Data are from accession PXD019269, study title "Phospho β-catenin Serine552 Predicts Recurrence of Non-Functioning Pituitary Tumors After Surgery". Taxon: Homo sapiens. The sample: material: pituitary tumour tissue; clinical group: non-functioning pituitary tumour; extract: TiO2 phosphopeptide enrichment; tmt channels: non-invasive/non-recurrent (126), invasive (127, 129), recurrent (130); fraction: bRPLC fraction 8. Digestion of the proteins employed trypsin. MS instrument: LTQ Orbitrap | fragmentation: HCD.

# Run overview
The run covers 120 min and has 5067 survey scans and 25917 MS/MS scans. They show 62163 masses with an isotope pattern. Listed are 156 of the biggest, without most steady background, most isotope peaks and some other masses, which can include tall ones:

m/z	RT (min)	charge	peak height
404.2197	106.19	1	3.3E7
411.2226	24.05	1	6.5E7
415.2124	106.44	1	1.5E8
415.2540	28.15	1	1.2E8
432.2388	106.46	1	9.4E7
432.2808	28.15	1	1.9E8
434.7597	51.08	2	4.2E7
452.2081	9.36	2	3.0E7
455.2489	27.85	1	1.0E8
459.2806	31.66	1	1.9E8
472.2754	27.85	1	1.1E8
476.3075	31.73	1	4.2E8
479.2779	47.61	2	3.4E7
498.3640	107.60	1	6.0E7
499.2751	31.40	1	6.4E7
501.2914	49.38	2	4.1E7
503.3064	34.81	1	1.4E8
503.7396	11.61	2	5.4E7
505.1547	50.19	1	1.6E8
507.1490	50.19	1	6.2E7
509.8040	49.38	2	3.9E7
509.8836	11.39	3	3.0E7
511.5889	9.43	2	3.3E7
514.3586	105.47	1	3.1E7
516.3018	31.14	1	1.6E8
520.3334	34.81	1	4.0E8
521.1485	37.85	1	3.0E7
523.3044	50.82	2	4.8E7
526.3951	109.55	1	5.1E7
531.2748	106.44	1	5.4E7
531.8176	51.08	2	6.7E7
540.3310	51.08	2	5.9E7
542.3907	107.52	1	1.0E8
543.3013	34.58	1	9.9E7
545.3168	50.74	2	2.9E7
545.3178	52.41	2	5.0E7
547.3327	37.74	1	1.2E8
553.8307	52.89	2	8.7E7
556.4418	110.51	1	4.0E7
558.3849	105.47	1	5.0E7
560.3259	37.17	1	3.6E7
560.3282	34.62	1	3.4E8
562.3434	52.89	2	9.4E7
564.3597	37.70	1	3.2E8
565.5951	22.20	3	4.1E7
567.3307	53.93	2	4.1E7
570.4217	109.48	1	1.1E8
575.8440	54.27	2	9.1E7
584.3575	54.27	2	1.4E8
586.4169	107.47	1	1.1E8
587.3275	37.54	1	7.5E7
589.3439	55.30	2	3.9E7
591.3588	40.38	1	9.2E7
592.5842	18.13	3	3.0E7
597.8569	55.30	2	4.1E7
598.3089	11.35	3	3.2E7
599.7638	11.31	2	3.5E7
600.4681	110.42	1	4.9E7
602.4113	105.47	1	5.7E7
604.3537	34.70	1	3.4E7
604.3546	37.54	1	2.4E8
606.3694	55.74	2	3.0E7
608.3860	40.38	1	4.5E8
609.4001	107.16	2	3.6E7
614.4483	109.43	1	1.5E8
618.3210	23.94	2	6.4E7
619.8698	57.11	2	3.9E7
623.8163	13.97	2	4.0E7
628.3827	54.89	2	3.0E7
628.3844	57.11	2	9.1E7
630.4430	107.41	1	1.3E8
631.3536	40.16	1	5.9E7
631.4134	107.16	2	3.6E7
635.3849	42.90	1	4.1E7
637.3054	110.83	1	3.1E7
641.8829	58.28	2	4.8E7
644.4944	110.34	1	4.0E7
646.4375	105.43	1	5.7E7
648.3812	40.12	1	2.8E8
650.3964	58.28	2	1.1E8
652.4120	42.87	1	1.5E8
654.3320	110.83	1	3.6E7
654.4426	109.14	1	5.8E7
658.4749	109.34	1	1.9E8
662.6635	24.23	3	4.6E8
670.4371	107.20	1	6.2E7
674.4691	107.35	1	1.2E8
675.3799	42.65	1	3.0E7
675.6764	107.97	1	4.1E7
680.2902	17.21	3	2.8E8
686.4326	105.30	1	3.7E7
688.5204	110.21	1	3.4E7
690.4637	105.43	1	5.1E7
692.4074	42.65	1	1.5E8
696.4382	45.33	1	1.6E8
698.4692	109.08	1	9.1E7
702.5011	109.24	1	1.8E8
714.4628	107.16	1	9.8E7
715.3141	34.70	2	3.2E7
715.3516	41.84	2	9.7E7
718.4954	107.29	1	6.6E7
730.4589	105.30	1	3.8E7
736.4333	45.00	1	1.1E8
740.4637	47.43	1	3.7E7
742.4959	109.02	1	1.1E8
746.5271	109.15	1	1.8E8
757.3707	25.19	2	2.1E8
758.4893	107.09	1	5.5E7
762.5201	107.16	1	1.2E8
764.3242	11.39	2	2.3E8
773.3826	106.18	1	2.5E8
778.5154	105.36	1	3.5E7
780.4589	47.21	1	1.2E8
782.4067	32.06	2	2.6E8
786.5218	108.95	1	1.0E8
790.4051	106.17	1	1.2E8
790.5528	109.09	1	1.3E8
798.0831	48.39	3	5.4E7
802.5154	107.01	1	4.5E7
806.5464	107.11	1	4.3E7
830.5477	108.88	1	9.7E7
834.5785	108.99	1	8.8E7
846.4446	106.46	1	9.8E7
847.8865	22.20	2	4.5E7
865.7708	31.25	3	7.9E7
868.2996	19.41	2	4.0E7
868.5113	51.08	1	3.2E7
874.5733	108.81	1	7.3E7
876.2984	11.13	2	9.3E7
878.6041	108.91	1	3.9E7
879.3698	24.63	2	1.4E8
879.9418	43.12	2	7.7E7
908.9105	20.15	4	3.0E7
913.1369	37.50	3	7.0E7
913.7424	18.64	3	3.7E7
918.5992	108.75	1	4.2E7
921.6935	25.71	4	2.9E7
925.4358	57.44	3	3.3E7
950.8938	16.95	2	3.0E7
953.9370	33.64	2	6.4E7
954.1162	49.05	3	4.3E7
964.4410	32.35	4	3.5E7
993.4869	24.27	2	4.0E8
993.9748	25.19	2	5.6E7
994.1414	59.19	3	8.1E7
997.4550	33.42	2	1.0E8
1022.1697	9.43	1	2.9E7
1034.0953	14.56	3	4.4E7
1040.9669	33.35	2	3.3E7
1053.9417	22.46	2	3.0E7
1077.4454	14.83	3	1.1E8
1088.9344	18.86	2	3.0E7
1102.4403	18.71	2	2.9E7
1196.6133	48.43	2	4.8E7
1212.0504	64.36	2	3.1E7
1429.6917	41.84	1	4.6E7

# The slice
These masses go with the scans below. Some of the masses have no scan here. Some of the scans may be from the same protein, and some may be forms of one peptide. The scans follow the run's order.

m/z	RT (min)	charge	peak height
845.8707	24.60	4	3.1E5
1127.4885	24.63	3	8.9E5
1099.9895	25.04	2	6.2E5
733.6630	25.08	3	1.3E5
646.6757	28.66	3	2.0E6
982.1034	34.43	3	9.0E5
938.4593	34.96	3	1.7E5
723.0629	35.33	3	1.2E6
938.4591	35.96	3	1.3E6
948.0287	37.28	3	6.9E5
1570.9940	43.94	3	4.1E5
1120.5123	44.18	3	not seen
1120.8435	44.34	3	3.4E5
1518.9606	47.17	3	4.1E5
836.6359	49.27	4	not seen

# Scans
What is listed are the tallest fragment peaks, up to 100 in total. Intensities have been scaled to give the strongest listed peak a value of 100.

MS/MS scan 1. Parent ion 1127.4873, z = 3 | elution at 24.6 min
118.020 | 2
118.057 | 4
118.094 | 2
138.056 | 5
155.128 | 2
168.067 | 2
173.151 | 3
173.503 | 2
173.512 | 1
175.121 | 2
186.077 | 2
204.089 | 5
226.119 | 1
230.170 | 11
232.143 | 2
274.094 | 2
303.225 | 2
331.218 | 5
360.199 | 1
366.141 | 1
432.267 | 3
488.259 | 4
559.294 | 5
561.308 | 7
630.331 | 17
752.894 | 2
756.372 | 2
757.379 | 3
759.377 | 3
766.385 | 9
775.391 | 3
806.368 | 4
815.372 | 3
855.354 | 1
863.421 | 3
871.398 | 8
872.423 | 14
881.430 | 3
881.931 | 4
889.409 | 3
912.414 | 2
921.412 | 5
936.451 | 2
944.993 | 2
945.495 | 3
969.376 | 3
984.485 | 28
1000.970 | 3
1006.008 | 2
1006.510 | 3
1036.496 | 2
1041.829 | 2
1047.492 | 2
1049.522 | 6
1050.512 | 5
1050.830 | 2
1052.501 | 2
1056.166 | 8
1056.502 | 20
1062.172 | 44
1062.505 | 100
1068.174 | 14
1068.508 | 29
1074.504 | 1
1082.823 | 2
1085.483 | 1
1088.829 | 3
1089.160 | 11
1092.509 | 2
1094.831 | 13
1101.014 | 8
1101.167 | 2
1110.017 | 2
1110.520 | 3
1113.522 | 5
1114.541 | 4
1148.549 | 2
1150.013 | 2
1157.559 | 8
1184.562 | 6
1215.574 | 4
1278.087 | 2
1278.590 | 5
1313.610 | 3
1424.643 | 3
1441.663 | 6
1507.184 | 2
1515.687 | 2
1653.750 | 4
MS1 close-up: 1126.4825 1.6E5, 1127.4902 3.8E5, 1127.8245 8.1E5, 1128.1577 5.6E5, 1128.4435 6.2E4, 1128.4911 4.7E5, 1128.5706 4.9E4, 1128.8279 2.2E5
Annotated peaks:
y1: 175.121
intact tag: 230.170
y2: 232.143
a1: 303.225
b1: 331.218
y3: 360.199
b2: 432.267
y5: 488.259
y6: 559.294
b3: 561.308
y7: 630.331
y8: 759.377
b11-H3PO4++: 815.372
b11-H2O++: 855.354
b7-H3PO4: 889.409
b13-H3PO4++: 921.412
b7-H2O: 969.376
y10: 984.485
y17++: 1006.008
y17++ 13C: 1006.510
y18++: 1049.522
b16-H3PO4++: 1085.483
precursor-H3PO4+++: 1094.831
y11: 1113.522
y20-H3PO4++: 1148.549
b17-H3PO4++: 1150.013
y12: 1184.562
y23-H3PO4++: 1278.087
y23-H3PO4++ 13C: 1278.590
y13: 1313.610
y14-NH3: 1424.643
y14: 1441.663
y16: 1653.750
Match: [+229.1629]-TTES[+79.9663]GSDS[+79.9663]ESK[+229.1629]PDQEAEPQEAAGAQGR, probability 0.65 or [+229.1629]-TTES[+79.9663]GS[+79.9663]DSESK[+229.1629]PDQEAEPQEAAGAQGR, probability 0.15 or [+229.1629]-TTESGS[+79.9663]DS[+79.9663]ESK[+229.1629]PDQEAEPQEAAGAQGR, probability 0.10 or [+229.1629]-TTES[+79.9663]GSDSES[+79.9663]K[+229.1629]PDQEAEPQEAAGAQGR, probability 0.05

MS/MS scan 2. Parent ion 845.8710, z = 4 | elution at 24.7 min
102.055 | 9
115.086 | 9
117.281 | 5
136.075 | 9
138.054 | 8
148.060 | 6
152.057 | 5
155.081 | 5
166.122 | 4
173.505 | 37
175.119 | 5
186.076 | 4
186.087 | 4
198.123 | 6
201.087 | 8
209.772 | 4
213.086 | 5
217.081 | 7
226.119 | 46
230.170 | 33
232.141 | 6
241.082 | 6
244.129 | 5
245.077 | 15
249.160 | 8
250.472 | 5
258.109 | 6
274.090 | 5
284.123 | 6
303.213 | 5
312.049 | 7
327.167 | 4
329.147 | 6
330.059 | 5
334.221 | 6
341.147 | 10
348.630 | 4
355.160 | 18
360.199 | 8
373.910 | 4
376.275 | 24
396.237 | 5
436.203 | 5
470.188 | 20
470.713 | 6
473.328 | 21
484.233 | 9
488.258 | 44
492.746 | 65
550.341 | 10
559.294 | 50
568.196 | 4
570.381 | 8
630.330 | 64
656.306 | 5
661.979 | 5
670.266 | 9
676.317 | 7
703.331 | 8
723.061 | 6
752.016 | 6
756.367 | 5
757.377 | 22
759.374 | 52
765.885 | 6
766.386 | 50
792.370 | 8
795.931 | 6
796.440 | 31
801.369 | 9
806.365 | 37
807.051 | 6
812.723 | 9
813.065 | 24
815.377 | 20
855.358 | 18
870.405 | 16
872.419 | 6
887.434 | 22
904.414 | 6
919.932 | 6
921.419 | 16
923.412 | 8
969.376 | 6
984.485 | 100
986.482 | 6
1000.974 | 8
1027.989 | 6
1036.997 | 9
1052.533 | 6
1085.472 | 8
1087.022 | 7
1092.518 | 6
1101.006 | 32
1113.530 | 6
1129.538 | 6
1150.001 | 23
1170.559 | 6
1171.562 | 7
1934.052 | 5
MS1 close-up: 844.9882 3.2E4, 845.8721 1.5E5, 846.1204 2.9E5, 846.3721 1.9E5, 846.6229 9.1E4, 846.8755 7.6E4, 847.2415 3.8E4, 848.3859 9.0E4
Annotated peaks:
Imm-E: 102.055
y1: 175.119
intact tag: 230.170
y2: 232.141
int QEA: 329.147
int PDQ: 341.147
int EPQ: 355.160
y3: 360.199
int PDQE: 470.188
a2: 484.233
y5: 488.258
y10++: 492.746
y6: 559.294
y7: 630.330
int PDQEAE: 670.266
y8: 759.374
b11-H3PO4++: 815.377
b11-H2O++: 855.358
y9-NH3: 870.405
y9: 887.434
b13-H3PO4++: 921.419
b7-H3PO4: 969.376
y10: 984.485
b16-H3PO4++: 1085.472
y11: 1113.530
b17-H3PO4++: 1150.001
Match: [+229.1629]-T[+79.9663]TES[+79.9663]GSDSESK[+229.1629]PDQEAEPQEAAGAQGR, probability 0.25 or [+229.1629]-TT[+79.9663]ES[+79.9663]GSDSESK[+229.1629]PDQEAEPQEAAGAQGR, probability 0.20 or [+229.1629]-T[+79.9663]T[+79.9663]ESGSDSESK[+229.1629]PDQEAEPQEAAGAQGR, probability 0.15 or [+229.1629]-TTES[+79.9663]GS[+79.9663]DSESK[+229.1629]PDQEAEPQEAAGAQGR, probability 0.10 or none of these, probability 0.30

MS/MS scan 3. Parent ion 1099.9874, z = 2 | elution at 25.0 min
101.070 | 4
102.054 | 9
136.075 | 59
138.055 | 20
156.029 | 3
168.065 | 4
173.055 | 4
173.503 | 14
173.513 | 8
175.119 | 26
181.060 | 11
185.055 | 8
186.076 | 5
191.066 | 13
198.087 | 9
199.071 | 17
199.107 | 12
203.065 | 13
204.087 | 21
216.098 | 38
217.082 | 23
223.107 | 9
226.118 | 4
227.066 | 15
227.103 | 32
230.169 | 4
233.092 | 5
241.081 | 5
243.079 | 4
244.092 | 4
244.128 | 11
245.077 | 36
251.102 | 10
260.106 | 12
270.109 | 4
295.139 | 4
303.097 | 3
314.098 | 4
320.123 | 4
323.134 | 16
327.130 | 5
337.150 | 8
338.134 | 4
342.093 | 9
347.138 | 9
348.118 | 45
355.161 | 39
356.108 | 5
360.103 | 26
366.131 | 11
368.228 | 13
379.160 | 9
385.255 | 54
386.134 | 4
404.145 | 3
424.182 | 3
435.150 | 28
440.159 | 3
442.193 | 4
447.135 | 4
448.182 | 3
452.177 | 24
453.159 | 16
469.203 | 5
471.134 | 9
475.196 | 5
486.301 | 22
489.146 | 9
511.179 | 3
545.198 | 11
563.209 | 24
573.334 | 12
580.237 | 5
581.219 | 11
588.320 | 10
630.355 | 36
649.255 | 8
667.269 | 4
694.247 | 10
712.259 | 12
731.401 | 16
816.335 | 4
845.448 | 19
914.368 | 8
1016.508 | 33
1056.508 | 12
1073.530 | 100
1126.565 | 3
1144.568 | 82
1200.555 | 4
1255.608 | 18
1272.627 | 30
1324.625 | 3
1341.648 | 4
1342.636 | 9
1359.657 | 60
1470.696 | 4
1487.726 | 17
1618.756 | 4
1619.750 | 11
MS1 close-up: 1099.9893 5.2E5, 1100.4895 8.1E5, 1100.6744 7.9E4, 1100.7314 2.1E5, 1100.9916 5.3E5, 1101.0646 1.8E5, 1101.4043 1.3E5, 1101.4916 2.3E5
Annotated peaks:
Imm-Q: 101.070
Imm-Y: 136.075
y1: 175.119
b2-H2O: 185.055
int SQ-H2O: 198.087
int TP: 199.107
b2: 203.065
int SQ: 216.098
int SY-CO: 223.107
int SY-H2O: 233.092
int SY: 251.102
int QM: 260.106
a3: 338.134
int SQM: 347.138
b3-H2O: 348.118
b3: 366.131
y3-NH3: 368.228
int YSQ: 379.160
y3: 385.255
b4-H2O: 435.150
b4: 453.159
int SQMQ: 475.196
y4: 486.301
b5-H2O: 563.209
y5: 573.334
b5: 581.219
y6: 630.355
b6-H2O: 694.247
b6: 712.259
y7: 731.401
y8: 845.448
y10: 1016.508
y11-NH3: 1056.508
y11: 1073.530
y12-H2O: 1126.565
y12: 1144.568
y13-NH3: 1255.608
y13: 1272.627
y14-H2O: 1341.648
y14-NH3: 1342.636
y14: 1359.657
y15-NH3: 1470.696
y15: 1487.726
y16: 1618.756
Match: DSYSQMQSQAGGNNTGSTPLR, probability 0.99

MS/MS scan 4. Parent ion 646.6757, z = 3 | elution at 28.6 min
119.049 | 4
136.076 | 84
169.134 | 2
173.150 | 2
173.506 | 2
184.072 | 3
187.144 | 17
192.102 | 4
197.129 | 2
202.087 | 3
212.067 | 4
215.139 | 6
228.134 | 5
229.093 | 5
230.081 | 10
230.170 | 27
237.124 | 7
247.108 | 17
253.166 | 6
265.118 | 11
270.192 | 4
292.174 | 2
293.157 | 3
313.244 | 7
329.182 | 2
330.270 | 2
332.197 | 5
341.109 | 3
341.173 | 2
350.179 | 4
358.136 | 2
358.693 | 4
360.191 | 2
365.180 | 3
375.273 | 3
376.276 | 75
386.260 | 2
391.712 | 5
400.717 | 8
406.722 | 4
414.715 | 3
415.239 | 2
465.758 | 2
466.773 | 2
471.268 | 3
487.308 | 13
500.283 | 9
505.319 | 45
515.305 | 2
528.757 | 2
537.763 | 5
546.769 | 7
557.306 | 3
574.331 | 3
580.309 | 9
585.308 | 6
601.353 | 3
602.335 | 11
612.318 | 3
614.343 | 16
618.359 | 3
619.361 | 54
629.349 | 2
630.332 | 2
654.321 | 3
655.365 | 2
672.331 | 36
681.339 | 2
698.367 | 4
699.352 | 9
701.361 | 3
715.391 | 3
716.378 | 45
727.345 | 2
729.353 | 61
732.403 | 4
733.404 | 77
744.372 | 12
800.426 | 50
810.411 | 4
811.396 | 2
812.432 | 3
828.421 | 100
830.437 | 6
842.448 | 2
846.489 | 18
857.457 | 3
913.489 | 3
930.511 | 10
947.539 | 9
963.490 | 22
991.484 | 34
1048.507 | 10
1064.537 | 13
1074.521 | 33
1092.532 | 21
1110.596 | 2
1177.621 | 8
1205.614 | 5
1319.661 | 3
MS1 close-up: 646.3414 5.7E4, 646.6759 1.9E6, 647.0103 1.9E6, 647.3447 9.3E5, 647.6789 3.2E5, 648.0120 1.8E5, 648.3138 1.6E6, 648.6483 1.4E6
Annotated peaks:
Imm-Y: 136.076
int TL-CO: 187.144
int TL-H2O: 197.129
int TL: 215.139
int LN: 228.134
int NN: 229.093
intact tag: 230.170
int YT-CO: 237.124
int YT-H2O: 247.108
y2++: 253.166
int YT: 265.118
b2: 270.192
int TLN: 329.182
int NNE: 358.136
y4-NH3++: 358.693
b7++: 365.180
y1: 376.276
b8++: 414.715
y5-NH3++: 415.239
y6-NH3++: 465.758
y2-H2O: 487.308
b4: 500.283
y2: 505.319
b10-H2O++: 537.763
b10++: 546.769
b5: 557.306
y3-H2O: 601.353
y3-NH3: 602.335
y3: 619.361
b6-H2O: 654.321
b6: 672.331
a7: 701.361
y4-H2O: 715.391
y4-NH3: 716.378
b7: 729.353
y4: 733.404
a8: 800.426
b8-H2O: 810.411
b8-NH3: 811.396
b8: 828.421
y5: 846.489
y6-NH3: 930.511
y6: 947.539
a9: 963.490
b9: 991.484
a10: 1064.537
b10-H2O: 1074.521
b10: 1092.532
y7: 1110.596
a11: 1177.621
b11: 1205.614
b12: 1319.661
Match: LRTEGDGVYTLNNEK[+229.1629], probability 0.99

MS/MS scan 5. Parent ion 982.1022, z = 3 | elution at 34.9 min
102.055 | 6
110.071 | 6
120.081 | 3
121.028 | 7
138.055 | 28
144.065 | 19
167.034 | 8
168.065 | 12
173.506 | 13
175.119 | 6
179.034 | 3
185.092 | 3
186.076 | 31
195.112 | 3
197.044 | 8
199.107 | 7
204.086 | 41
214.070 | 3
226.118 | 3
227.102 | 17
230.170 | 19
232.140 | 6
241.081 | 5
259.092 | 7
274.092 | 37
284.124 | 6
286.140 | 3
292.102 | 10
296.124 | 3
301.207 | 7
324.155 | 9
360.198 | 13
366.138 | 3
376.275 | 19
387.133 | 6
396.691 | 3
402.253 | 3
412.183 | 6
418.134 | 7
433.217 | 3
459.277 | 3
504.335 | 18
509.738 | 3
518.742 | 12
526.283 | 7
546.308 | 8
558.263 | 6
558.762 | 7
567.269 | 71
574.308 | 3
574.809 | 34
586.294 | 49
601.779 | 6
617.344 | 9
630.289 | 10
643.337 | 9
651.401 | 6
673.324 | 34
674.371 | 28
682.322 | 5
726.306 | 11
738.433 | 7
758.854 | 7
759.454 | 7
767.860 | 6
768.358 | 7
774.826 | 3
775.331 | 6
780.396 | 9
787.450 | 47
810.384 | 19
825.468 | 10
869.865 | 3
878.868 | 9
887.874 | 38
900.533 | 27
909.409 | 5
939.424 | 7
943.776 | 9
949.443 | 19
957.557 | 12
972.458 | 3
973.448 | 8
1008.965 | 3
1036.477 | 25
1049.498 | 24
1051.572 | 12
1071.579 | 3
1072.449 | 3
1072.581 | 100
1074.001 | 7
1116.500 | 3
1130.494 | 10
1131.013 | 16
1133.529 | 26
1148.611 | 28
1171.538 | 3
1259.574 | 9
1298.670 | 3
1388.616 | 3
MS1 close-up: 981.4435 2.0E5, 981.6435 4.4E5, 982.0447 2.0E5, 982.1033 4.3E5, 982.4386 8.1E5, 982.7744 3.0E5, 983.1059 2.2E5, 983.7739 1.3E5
Annotated peaks:
Imm-E: 102.055
Imm-H: 110.071
y1: 175.119
int SP: 185.092
int PP: 195.112
int PE-CO: 199.107
int PE: 227.102
intact tag: 230.170
y2: 232.140
int LGD: 286.140
b1: 301.207
int PPE: 324.155
y3: 360.198
int PEC[+57.0215]: 387.133
y7-H2O++: 396.691
b2: 402.253
int PEQG: 412.183
b3: 459.277
y9-H2O++: 509.738
y9++: 518.742
b4: 546.308
y10-H2O++: 558.263
y10-H2O++ 13C: 558.762
y10++: 567.269
y5: 586.294
y11-H3PO4++: 601.779
b5: 617.344
y12-H3PO4++: 630.289
y6: 673.324
b6: 674.371
a7: 759.454
y14-H3PO4++: 774.826
b7: 787.450
y7: 810.384
y16-H3PO4++: 887.874
b8: 900.533
y8: 939.424
precursor-H3PO4+++: 949.443
b9: 957.557
y9: 1036.477
b10: 1072.581
y10-NH3: 1116.500
b21-H3PO4++: 1131.013
y10: 1133.529
y12-H3PO4: 1259.574
b12: 1298.670
y13-H3PO4: 1388.616
Match: [+229.1629]-ATGSAGLLGDPEC[+57.0215]EGS[+79.9663]PPEHSPEQGR, probability 0.99

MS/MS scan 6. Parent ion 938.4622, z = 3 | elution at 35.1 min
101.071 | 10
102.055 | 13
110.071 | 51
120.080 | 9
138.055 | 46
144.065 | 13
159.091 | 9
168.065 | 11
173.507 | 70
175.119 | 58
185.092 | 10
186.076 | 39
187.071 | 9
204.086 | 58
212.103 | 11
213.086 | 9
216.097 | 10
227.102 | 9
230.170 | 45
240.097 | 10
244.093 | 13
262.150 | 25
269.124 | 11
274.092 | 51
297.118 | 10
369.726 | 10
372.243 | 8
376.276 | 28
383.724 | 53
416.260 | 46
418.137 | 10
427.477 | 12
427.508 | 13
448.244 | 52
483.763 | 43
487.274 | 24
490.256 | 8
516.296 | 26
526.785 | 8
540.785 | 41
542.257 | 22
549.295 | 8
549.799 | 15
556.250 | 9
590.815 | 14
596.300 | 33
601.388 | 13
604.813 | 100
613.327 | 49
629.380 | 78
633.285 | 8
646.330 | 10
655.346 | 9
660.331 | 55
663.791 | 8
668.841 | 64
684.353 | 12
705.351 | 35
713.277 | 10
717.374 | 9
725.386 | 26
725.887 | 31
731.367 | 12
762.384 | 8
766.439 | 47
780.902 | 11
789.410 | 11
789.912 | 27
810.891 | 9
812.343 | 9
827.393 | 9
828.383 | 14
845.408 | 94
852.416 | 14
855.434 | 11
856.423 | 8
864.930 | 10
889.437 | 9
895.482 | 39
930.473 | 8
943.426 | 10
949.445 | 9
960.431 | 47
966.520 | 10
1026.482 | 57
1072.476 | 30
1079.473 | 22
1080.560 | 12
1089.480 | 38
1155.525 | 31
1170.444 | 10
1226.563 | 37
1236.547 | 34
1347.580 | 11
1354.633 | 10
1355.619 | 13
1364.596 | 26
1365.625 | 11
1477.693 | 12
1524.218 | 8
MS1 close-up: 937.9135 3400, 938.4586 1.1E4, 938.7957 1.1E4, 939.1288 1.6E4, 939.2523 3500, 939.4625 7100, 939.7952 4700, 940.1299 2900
Annotated peaks:
Imm-Q: 101.071
Imm-E: 102.055
Imm-H: 110.071
Imm-F: 120.080
y1: 175.119
intact tag: 230.170
b5++: 383.724
y3: 416.260
b6++: 448.244
b7++: 483.763
b3: 516.296
b8++: 540.785
b9-NH3++: 596.300
a4: 601.388
b9++: 604.813
b4: 629.380
y5: 660.331
b10++: 668.841
b11++: 725.386
b11++ 13C: 725.887
y6: 731.367
b5: 766.439
b12-NH3++: 780.902
b12++: 789.410
y7-H2O: 827.393
y7-NH3: 828.383
y7: 845.408
b6: 895.482
y8: 960.431
b7: 966.520
b8: 1080.560
y9: 1089.480
y10: 1236.547
y11-NH3: 1347.580
y11: 1364.596
y12: 1477.693
Match: [+229.1629]-GTQLHEANQQLQFEN[+0.9840]NAEDLQR, probability 0.99

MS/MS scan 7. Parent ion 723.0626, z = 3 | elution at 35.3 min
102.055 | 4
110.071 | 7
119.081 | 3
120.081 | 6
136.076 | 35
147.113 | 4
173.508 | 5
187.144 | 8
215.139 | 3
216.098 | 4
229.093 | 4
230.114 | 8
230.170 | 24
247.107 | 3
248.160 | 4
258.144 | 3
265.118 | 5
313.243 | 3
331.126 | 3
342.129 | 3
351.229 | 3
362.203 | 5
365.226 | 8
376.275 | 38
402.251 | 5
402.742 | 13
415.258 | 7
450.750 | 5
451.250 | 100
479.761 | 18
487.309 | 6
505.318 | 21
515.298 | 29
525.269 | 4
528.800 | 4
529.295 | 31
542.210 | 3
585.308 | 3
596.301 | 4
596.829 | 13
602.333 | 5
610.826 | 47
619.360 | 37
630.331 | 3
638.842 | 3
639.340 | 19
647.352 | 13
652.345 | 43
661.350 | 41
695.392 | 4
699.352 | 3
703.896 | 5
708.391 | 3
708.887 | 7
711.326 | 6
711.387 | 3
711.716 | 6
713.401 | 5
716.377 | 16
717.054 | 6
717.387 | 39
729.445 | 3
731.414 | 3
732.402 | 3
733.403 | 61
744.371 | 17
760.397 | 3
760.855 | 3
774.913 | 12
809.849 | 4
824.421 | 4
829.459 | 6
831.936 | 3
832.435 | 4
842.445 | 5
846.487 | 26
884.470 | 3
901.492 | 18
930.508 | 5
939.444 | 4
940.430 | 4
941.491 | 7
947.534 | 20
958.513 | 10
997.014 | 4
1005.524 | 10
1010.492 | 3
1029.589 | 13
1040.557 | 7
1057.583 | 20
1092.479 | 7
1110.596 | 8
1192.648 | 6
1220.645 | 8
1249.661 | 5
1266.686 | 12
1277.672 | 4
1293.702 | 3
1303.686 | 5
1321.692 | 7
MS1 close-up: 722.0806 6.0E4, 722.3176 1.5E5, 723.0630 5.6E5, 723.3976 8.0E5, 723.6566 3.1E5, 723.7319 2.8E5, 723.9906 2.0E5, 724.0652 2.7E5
Compared with scan 4, the neutral mass is about 229.16 Da heavier. The peaks in common include scan 4's y1, y2, y3, y4, y5, y6 and y7. Moved by the same mass, divided by the ion's charge: that scan's b4 to 729.445, b6 to 901.492, b7 to 958.513, b7++ to 479.761, b8 to 1057.583.
Annotated peaks:
Imm-E: 102.055
Imm-Y: 136.076
int TL-CO: 187.144
int TL: 215.139
int NN: 229.093
intact tag: 230.170
int YT-H2O: 247.107
int YT: 265.118
b4++: 365.226
y1: 376.275
b6++: 451.250
b7++: 479.761
y2-H2O: 487.309
y2: 505.318
b8++: 529.295
y8-NH3++: 596.829
y3-NH3: 602.333
b9++: 610.826
y3: 619.360
b10-H2O++: 652.345
b10++: 661.350
b11-H2O++: 708.887
y4-NH3: 716.377
precursor-H2O+++: 717.054
precursor-NH3+++: 717.387
b4: 729.445
y4: 733.403
b12++: 774.913
y5-NH3: 829.459
b13++: 831.936
b13++ 13C: 832.435
y5: 846.487
b6-NH3: 884.470
b6: 901.492
y6-NH3: 930.508
b7-NH3: 941.491
y6: 947.534
b7: 958.513
a8: 1029.589
b8-NH3: 1040.557
b8: 1057.583
y7: 1110.596
y8-NH3: 1192.648
b9: 1220.645
y9-NH3: 1249.661
y9: 1266.686
a10: 1293.702
b10-H2O: 1303.686
b10: 1321.692
Match: [+229.1629]-LRTEGDGVYTLNNEK[+229.1629], probability 0.99

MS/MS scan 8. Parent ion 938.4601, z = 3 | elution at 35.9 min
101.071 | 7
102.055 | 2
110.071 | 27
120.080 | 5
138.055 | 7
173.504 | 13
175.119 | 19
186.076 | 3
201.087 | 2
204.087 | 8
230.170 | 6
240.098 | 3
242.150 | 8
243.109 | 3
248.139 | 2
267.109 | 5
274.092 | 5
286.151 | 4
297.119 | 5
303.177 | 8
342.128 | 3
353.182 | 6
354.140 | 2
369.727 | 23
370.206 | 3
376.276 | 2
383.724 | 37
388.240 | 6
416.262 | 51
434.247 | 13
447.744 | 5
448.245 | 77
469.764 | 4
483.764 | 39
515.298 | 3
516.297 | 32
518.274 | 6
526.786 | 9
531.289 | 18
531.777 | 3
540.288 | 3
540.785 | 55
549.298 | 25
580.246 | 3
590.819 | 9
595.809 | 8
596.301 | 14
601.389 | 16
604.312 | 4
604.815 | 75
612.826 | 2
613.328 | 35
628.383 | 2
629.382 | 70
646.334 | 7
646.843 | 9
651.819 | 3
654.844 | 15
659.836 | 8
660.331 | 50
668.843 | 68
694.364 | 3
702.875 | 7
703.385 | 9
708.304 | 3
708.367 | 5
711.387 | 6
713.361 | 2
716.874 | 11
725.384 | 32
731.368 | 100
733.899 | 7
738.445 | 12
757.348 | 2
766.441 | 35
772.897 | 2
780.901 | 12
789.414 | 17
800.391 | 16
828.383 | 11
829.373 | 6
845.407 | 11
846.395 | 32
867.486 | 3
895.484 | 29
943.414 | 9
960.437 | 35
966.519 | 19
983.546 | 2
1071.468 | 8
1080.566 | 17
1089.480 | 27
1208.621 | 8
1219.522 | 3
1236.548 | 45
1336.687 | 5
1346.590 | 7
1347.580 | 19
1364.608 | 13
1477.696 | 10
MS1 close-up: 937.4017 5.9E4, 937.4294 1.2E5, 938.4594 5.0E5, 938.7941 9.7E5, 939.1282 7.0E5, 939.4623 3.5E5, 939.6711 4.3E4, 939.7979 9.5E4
The same precursor as scan 6. A modification may sit on another residue here, which would move the fragments between the two sites. Recurring here: that scan's y3, y5, y6, y8, y9, y10, y11 and y12.
Annotated peaks:
Imm-Q: 101.071
Imm-E: 102.055
Imm-H: 110.071
Imm-F: 120.080
y1: 175.119
int EA: 201.087
intact tag: 230.170
int QL: 242.150
int NQ: 243.109
int HE: 267.109
y2-NH3: 286.151
y2: 303.177
int QQL: 370.206
b5++: 383.724
b2: 388.240
y3: 416.262
b6++: 448.245
b7++: 483.764
b3: 516.297
y4: 531.289
b8-H2O++: 531.777
b8++: 540.785
b9-H2O++: 595.809
b9-NH3++: 596.301
a4: 601.389
b9++: 604.815
b4: 629.382
b10-H2O++: 659.836
y5: 660.331
b10++: 668.843
y6-H2O: 713.361
b11-NH3++: 716.874
b11++: 725.384
y6: 731.368
a5: 738.445
b5: 766.441
b12-NH3++: 780.901
b12++: 789.414
y7-H2O: 828.383
y7-NH3: 829.373
y7: 846.395
a6: 867.486
b6: 895.484
y8-NH3: 943.414
y8: 960.437
b7: 966.519
y9-H2O: 1071.468
b8: 1080.566
y9: 1089.480
b9: 1208.621
y10-NH3: 1219.522
y10: 1236.548
b10: 1336.687
y11-H2O: 1346.590
y11-NH3: 1347.580
y11: 1364.608
y12: 1477.696
Match: [+229.1629]-GTQLHEANQQLQFENN[+0.9840]AEDLQR, probability 0.90 or [+229.1629]-GTQLHEANQQLQFEN[+0.9840]NAEDLQR, probability 0.10

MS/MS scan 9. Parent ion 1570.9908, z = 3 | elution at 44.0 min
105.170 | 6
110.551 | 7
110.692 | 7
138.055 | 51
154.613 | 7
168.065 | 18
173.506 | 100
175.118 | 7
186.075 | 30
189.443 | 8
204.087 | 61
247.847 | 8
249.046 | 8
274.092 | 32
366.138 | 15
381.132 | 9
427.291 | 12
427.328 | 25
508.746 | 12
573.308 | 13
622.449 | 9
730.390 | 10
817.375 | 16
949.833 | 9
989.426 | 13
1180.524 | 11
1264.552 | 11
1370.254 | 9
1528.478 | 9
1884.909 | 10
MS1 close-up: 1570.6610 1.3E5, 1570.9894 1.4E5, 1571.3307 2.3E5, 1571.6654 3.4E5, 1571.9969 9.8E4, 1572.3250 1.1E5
Annotated peaks:
y1: 175.118
y9++: 508.746
b3: 573.308
y6: 730.390
b5: 817.375
b7: 989.426
y20++: 1180.524
b9: 1264.552
Match: [+229.1629]-LDDEDGDFQPQEDEEEDDEETIEVEEQQEGNDAEAQRR picked at isotope +1, probability 0.45 or [+229.1629]-LDDEDGDFQPQ[+0.9840]EDEEEDDEETIEVEEQQEGNDAEAQRR, probability 0.05 or none of these, probability 0.50

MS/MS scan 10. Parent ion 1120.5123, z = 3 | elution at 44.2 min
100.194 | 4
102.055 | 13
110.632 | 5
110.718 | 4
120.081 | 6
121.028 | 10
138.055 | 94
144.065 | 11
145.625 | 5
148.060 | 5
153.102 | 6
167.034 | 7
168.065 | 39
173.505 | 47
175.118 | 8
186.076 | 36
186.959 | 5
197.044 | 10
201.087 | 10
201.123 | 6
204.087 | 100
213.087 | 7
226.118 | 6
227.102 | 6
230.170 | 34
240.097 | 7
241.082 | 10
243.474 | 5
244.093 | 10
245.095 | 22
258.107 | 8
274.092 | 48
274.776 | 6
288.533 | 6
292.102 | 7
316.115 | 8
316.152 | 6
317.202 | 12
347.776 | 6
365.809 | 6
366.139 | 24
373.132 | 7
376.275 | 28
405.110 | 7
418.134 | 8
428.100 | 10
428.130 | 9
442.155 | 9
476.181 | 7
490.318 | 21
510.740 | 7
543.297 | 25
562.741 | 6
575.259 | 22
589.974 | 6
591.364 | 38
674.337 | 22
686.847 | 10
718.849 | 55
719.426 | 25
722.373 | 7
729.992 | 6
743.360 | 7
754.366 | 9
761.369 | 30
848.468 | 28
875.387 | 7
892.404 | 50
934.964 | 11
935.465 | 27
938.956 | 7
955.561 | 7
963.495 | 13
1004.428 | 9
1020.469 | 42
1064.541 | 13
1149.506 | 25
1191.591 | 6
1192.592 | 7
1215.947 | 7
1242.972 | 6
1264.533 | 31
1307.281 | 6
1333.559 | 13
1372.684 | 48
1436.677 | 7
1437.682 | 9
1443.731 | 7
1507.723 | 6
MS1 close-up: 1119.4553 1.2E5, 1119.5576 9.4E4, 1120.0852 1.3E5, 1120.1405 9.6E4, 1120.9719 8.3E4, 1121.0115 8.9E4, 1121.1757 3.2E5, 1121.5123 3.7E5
Annotated peaks:
Imm-E: 102.055
intact tag: 230.170
int ISD: 316.152
b1: 317.202
int QED: 373.132
y1: 376.275
int EDC[+57.0215]: 405.110
int SMQE: 476.181
y2: 490.318
b3: 543.297
y3: 591.364
b4: 674.337
y10-CH4SO++: 686.847
y10++: 718.849
y4: 719.426
b5-H2O: 743.360
y11++: 754.366
b5: 761.369
y5: 848.468
b6: 892.404
y6: 963.495
b7: 1020.469
y7: 1064.541
b8: 1149.506
y8: 1192.592
b9: 1264.533
y10-CH4SO: 1372.684
y10: 1436.677
y10 13C: 1437.682
y11-CH4SO: 1443.731
y11: 1507.723
Match: [+229.1629]-SPEMSMQEDC[+57.0215]ISDIAPM[+15.9949]QTDEQTNK[+229.1629], probability 0.99

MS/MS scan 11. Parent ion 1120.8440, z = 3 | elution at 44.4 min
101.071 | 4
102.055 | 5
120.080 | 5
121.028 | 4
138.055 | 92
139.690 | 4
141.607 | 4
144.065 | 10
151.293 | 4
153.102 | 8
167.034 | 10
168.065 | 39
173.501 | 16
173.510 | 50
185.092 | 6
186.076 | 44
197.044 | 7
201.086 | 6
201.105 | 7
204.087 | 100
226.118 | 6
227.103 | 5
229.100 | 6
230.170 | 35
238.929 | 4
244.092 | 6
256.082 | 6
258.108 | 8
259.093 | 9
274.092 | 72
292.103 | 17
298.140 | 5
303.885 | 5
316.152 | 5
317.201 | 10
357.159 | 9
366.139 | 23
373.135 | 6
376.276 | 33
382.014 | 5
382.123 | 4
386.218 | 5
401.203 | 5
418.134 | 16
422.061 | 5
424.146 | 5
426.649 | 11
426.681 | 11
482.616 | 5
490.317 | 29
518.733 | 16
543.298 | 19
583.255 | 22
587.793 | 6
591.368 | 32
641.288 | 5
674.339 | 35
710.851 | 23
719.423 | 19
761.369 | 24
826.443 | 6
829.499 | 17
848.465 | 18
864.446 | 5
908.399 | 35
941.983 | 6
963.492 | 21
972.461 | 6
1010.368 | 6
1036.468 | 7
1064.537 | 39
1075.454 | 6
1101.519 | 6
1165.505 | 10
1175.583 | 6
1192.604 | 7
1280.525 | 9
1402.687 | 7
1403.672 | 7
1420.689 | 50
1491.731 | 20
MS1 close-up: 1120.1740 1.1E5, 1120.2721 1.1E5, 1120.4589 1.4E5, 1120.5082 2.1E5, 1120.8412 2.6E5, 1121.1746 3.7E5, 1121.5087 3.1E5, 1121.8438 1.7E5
Annotated peaks:
Imm-Q: 101.071
Imm-E: 102.055
intact tag: 230.170
int ISD-H2O: 298.140
int ISD: 316.152
b1: 317.201
int PMQ: 357.159
int QED: 373.135
y1: 376.276
y2: 490.317
b3: 543.298
y8-H2O++: 587.793
y3: 591.368
b4: 674.339
y10++: 710.851
y4: 719.423
b5: 761.369
y5: 848.465
b6: 908.399
y6: 963.492
b7-CH4SO: 972.461
b7: 1036.468
y7: 1064.537
b8: 1165.505
y8-NH3: 1175.583
y8: 1192.604
b9: 1280.525
y10-H2O: 1402.687
y10-NH3: 1403.672
y10: 1420.689
y11: 1491.731
Match: [+229.1629]-SPEMSM[+15.9949]QEDC[+57.0215]ISDIAPMQTDEQTNK[+229.1629] picked at isotope +1, probability 0.99

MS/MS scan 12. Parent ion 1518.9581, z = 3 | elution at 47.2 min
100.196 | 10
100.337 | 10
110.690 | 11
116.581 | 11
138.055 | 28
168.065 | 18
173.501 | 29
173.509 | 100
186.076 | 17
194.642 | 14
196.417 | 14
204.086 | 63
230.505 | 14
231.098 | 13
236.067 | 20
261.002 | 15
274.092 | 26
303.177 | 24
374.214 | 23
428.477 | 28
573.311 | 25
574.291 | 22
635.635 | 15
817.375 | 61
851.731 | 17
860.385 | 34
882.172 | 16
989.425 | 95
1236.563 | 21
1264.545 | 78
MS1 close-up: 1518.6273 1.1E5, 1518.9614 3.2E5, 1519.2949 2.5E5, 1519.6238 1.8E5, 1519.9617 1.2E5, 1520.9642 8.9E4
Annotated peaks:
int ET: 231.098
y2: 303.177
y3: 374.214
b3: 573.311
y5: 574.291
b5: 817.375
y8: 860.385
b7: 989.425
a9: 1236.563
b9: 1264.545
Match: [+229.1629]-LDDEDGDFQPQEDEEEDDEETIEVEEQQEGNDAEAQR picked at isotope +1, probability 0.35 or [+229.1629]-LDDEDGDFQPQEDEEEDDEETIEVEEQQEGN[+0.9840]DAEAQR, probability 0.20 or none of these, probability 0.45

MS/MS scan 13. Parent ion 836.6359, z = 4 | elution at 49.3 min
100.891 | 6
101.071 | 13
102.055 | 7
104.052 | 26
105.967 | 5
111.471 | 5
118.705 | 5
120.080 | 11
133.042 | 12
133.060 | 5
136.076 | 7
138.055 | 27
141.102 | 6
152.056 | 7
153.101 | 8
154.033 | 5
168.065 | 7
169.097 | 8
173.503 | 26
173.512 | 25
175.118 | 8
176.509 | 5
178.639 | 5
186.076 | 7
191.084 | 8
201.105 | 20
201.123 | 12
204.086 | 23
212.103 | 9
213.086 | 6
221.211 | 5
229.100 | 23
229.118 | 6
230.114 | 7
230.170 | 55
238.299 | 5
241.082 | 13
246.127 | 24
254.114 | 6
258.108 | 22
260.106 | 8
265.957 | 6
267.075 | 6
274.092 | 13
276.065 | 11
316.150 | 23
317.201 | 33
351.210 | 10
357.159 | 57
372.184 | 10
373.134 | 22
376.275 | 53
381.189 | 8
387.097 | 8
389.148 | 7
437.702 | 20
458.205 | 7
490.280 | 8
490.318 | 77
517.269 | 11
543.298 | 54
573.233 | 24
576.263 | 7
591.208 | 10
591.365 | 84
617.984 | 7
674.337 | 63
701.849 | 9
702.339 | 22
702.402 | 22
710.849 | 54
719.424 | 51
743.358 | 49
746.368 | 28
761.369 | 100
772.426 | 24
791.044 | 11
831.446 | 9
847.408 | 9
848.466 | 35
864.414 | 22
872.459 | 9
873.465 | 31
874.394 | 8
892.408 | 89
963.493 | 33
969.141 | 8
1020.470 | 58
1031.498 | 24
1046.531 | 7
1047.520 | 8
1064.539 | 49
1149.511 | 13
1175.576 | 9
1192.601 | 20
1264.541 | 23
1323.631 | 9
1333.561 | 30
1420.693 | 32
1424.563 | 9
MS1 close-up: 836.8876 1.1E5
Against scan 10, the neutral mass is about 16.00 Da lighter. The peaks in common include that scan's y1, y2, y3, y4, y5, y6, y7 and y8. Moved by the same mass, divided by the ion's charge: scan 10's y10 to 1420.693, y10++ to 710.849, y11++ to 746.368.
Annotated peaks:
Imm-Q: 101.071
Imm-E: 102.055
Imm-M: 104.052
Imm-C(cam): 133.042
int AP-CO: 141.102
int AP: 169.097
int PM-CO: 201.105
int IS: 201.123
int QT-H2O: 212.103
int PM: 229.100
int DI: 229.118
int QT: 230.114
intact tag: 230.170
int QE: 258.108
int MQ: 260.106
int DC[+57.0215]: 276.065
int ISD: 316.150
b1: 317.201
y4-H2O++: 351.210
int PMQ: 357.159
int QED: 373.134
y1: 376.275
int MQE: 389.148
int PMQT: 458.205
y2: 490.318
b3: 543.298
int PMQTD: 573.233
y3: 591.365
b4: 674.337
y10-H2O++: 701.849
y10-NH3++: 702.339
y4-NH3: 702.402
y10++: 710.849
y4: 719.424
b5-H2O: 743.358
y11++: 746.368
b5: 761.369
y5-NH3: 831.446
y5: 848.466
a6: 864.414
b6-H2O: 874.394
b6: 892.408
y6: 963.493
b7: 1020.470
y16-H2O++: 1031.498
y7-H2O: 1046.531
y7-NH3: 1047.520
y7: 1064.539
b8: 1149.511
y8-NH3: 1175.576
y8: 1192.601
b9: 1264.541
y9: 1323.631
y10: 1420.693
b10: 1424.563
Match: [+229.1629]-SPEMSMQEDC[+57.0215]ISDIAPMQTDEQTNK[+229.1629], probability 0.99

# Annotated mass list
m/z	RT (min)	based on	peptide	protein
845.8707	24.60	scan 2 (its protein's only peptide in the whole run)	[+229.1629]-T[+79.9663]TES[+79.9663]GSDSESK[+229.1629]PDQEAEPQEAAGAQGR (only a guess)	EPB41L3, if the peptide is right (rests on one peptide)
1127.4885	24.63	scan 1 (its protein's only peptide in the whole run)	[+229.1629]-TTES[+79.9663]GSDS[+79.9663]ESK[+229.1629]PDQEAEPQEAAGAQGR (site uncertain)	EPB41L3 (rests on one peptide)
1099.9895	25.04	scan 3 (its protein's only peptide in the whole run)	DSYSQMQSQAGGNNTGSTPLR	ATP9B (rests on one peptide)
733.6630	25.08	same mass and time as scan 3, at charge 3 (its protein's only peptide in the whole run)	DSYSQMQSQAGGNNTGSTPLR	ATP9B (rests on one peptide)
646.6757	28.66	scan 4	LRTEGDGVYTLNNEK[+229.1629]	HP
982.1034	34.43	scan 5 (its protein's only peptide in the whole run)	[+229.1629]-ATGSAGLLGDPEC[+57.0215]EGS[+79.9663]PPEHSPEQGR	ARFGEF3 (rests on one peptide)
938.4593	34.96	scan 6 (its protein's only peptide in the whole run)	[+229.1629]-GTQLHEANQQLQFEN[+0.9840]NAEDLQR	SPTA1 (rests on one peptide)
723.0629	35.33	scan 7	[+229.1629]-LRTEGDGVYTLNNEK[+229.1629]	HP
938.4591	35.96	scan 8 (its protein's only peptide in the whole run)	[+229.1629]-GTQLHEANQQLQFENN[+0.9840]AEDLQR (site uncertain)	SPTA1 (rests on one peptide)
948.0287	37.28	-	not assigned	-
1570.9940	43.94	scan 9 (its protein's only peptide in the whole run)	[+229.1629]-LDDEDGDFQPQEDEEEDDEETIEVEEQQEGNDAEAQRR picked at isotope +1 (only a guess)	SRCAP, if the peptide is right (rests on one peptide)
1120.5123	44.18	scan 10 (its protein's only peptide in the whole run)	[+229.1629]-SPEMSMQEDC[+57.0215]ISDIAPM[+15.9949]QTDEQTNK[+229.1629]	OGA (rests on one peptide)
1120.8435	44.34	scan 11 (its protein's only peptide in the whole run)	[+229.1629]-SPEMSM[+15.9949]QEDC[+57.0215]ISDIAPMQTDEQTNK[+229.1629] picked at isotope +1	OGA (rests on one peptide)
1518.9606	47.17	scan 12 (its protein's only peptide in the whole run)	[+229.1629]-LDDEDGDFQPQEDEEEDDEETIEVEEQQEGNDAEAQR picked at isotope +1 (only a guess)	SRCAP, if the peptide is right (rests on one peptide)
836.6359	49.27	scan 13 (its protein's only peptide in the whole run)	[+229.1629]-SPEMSMQEDC[+57.0215]ISDIAPMQTDEQTNK[+229.1629]	OGA (rests on one peptide)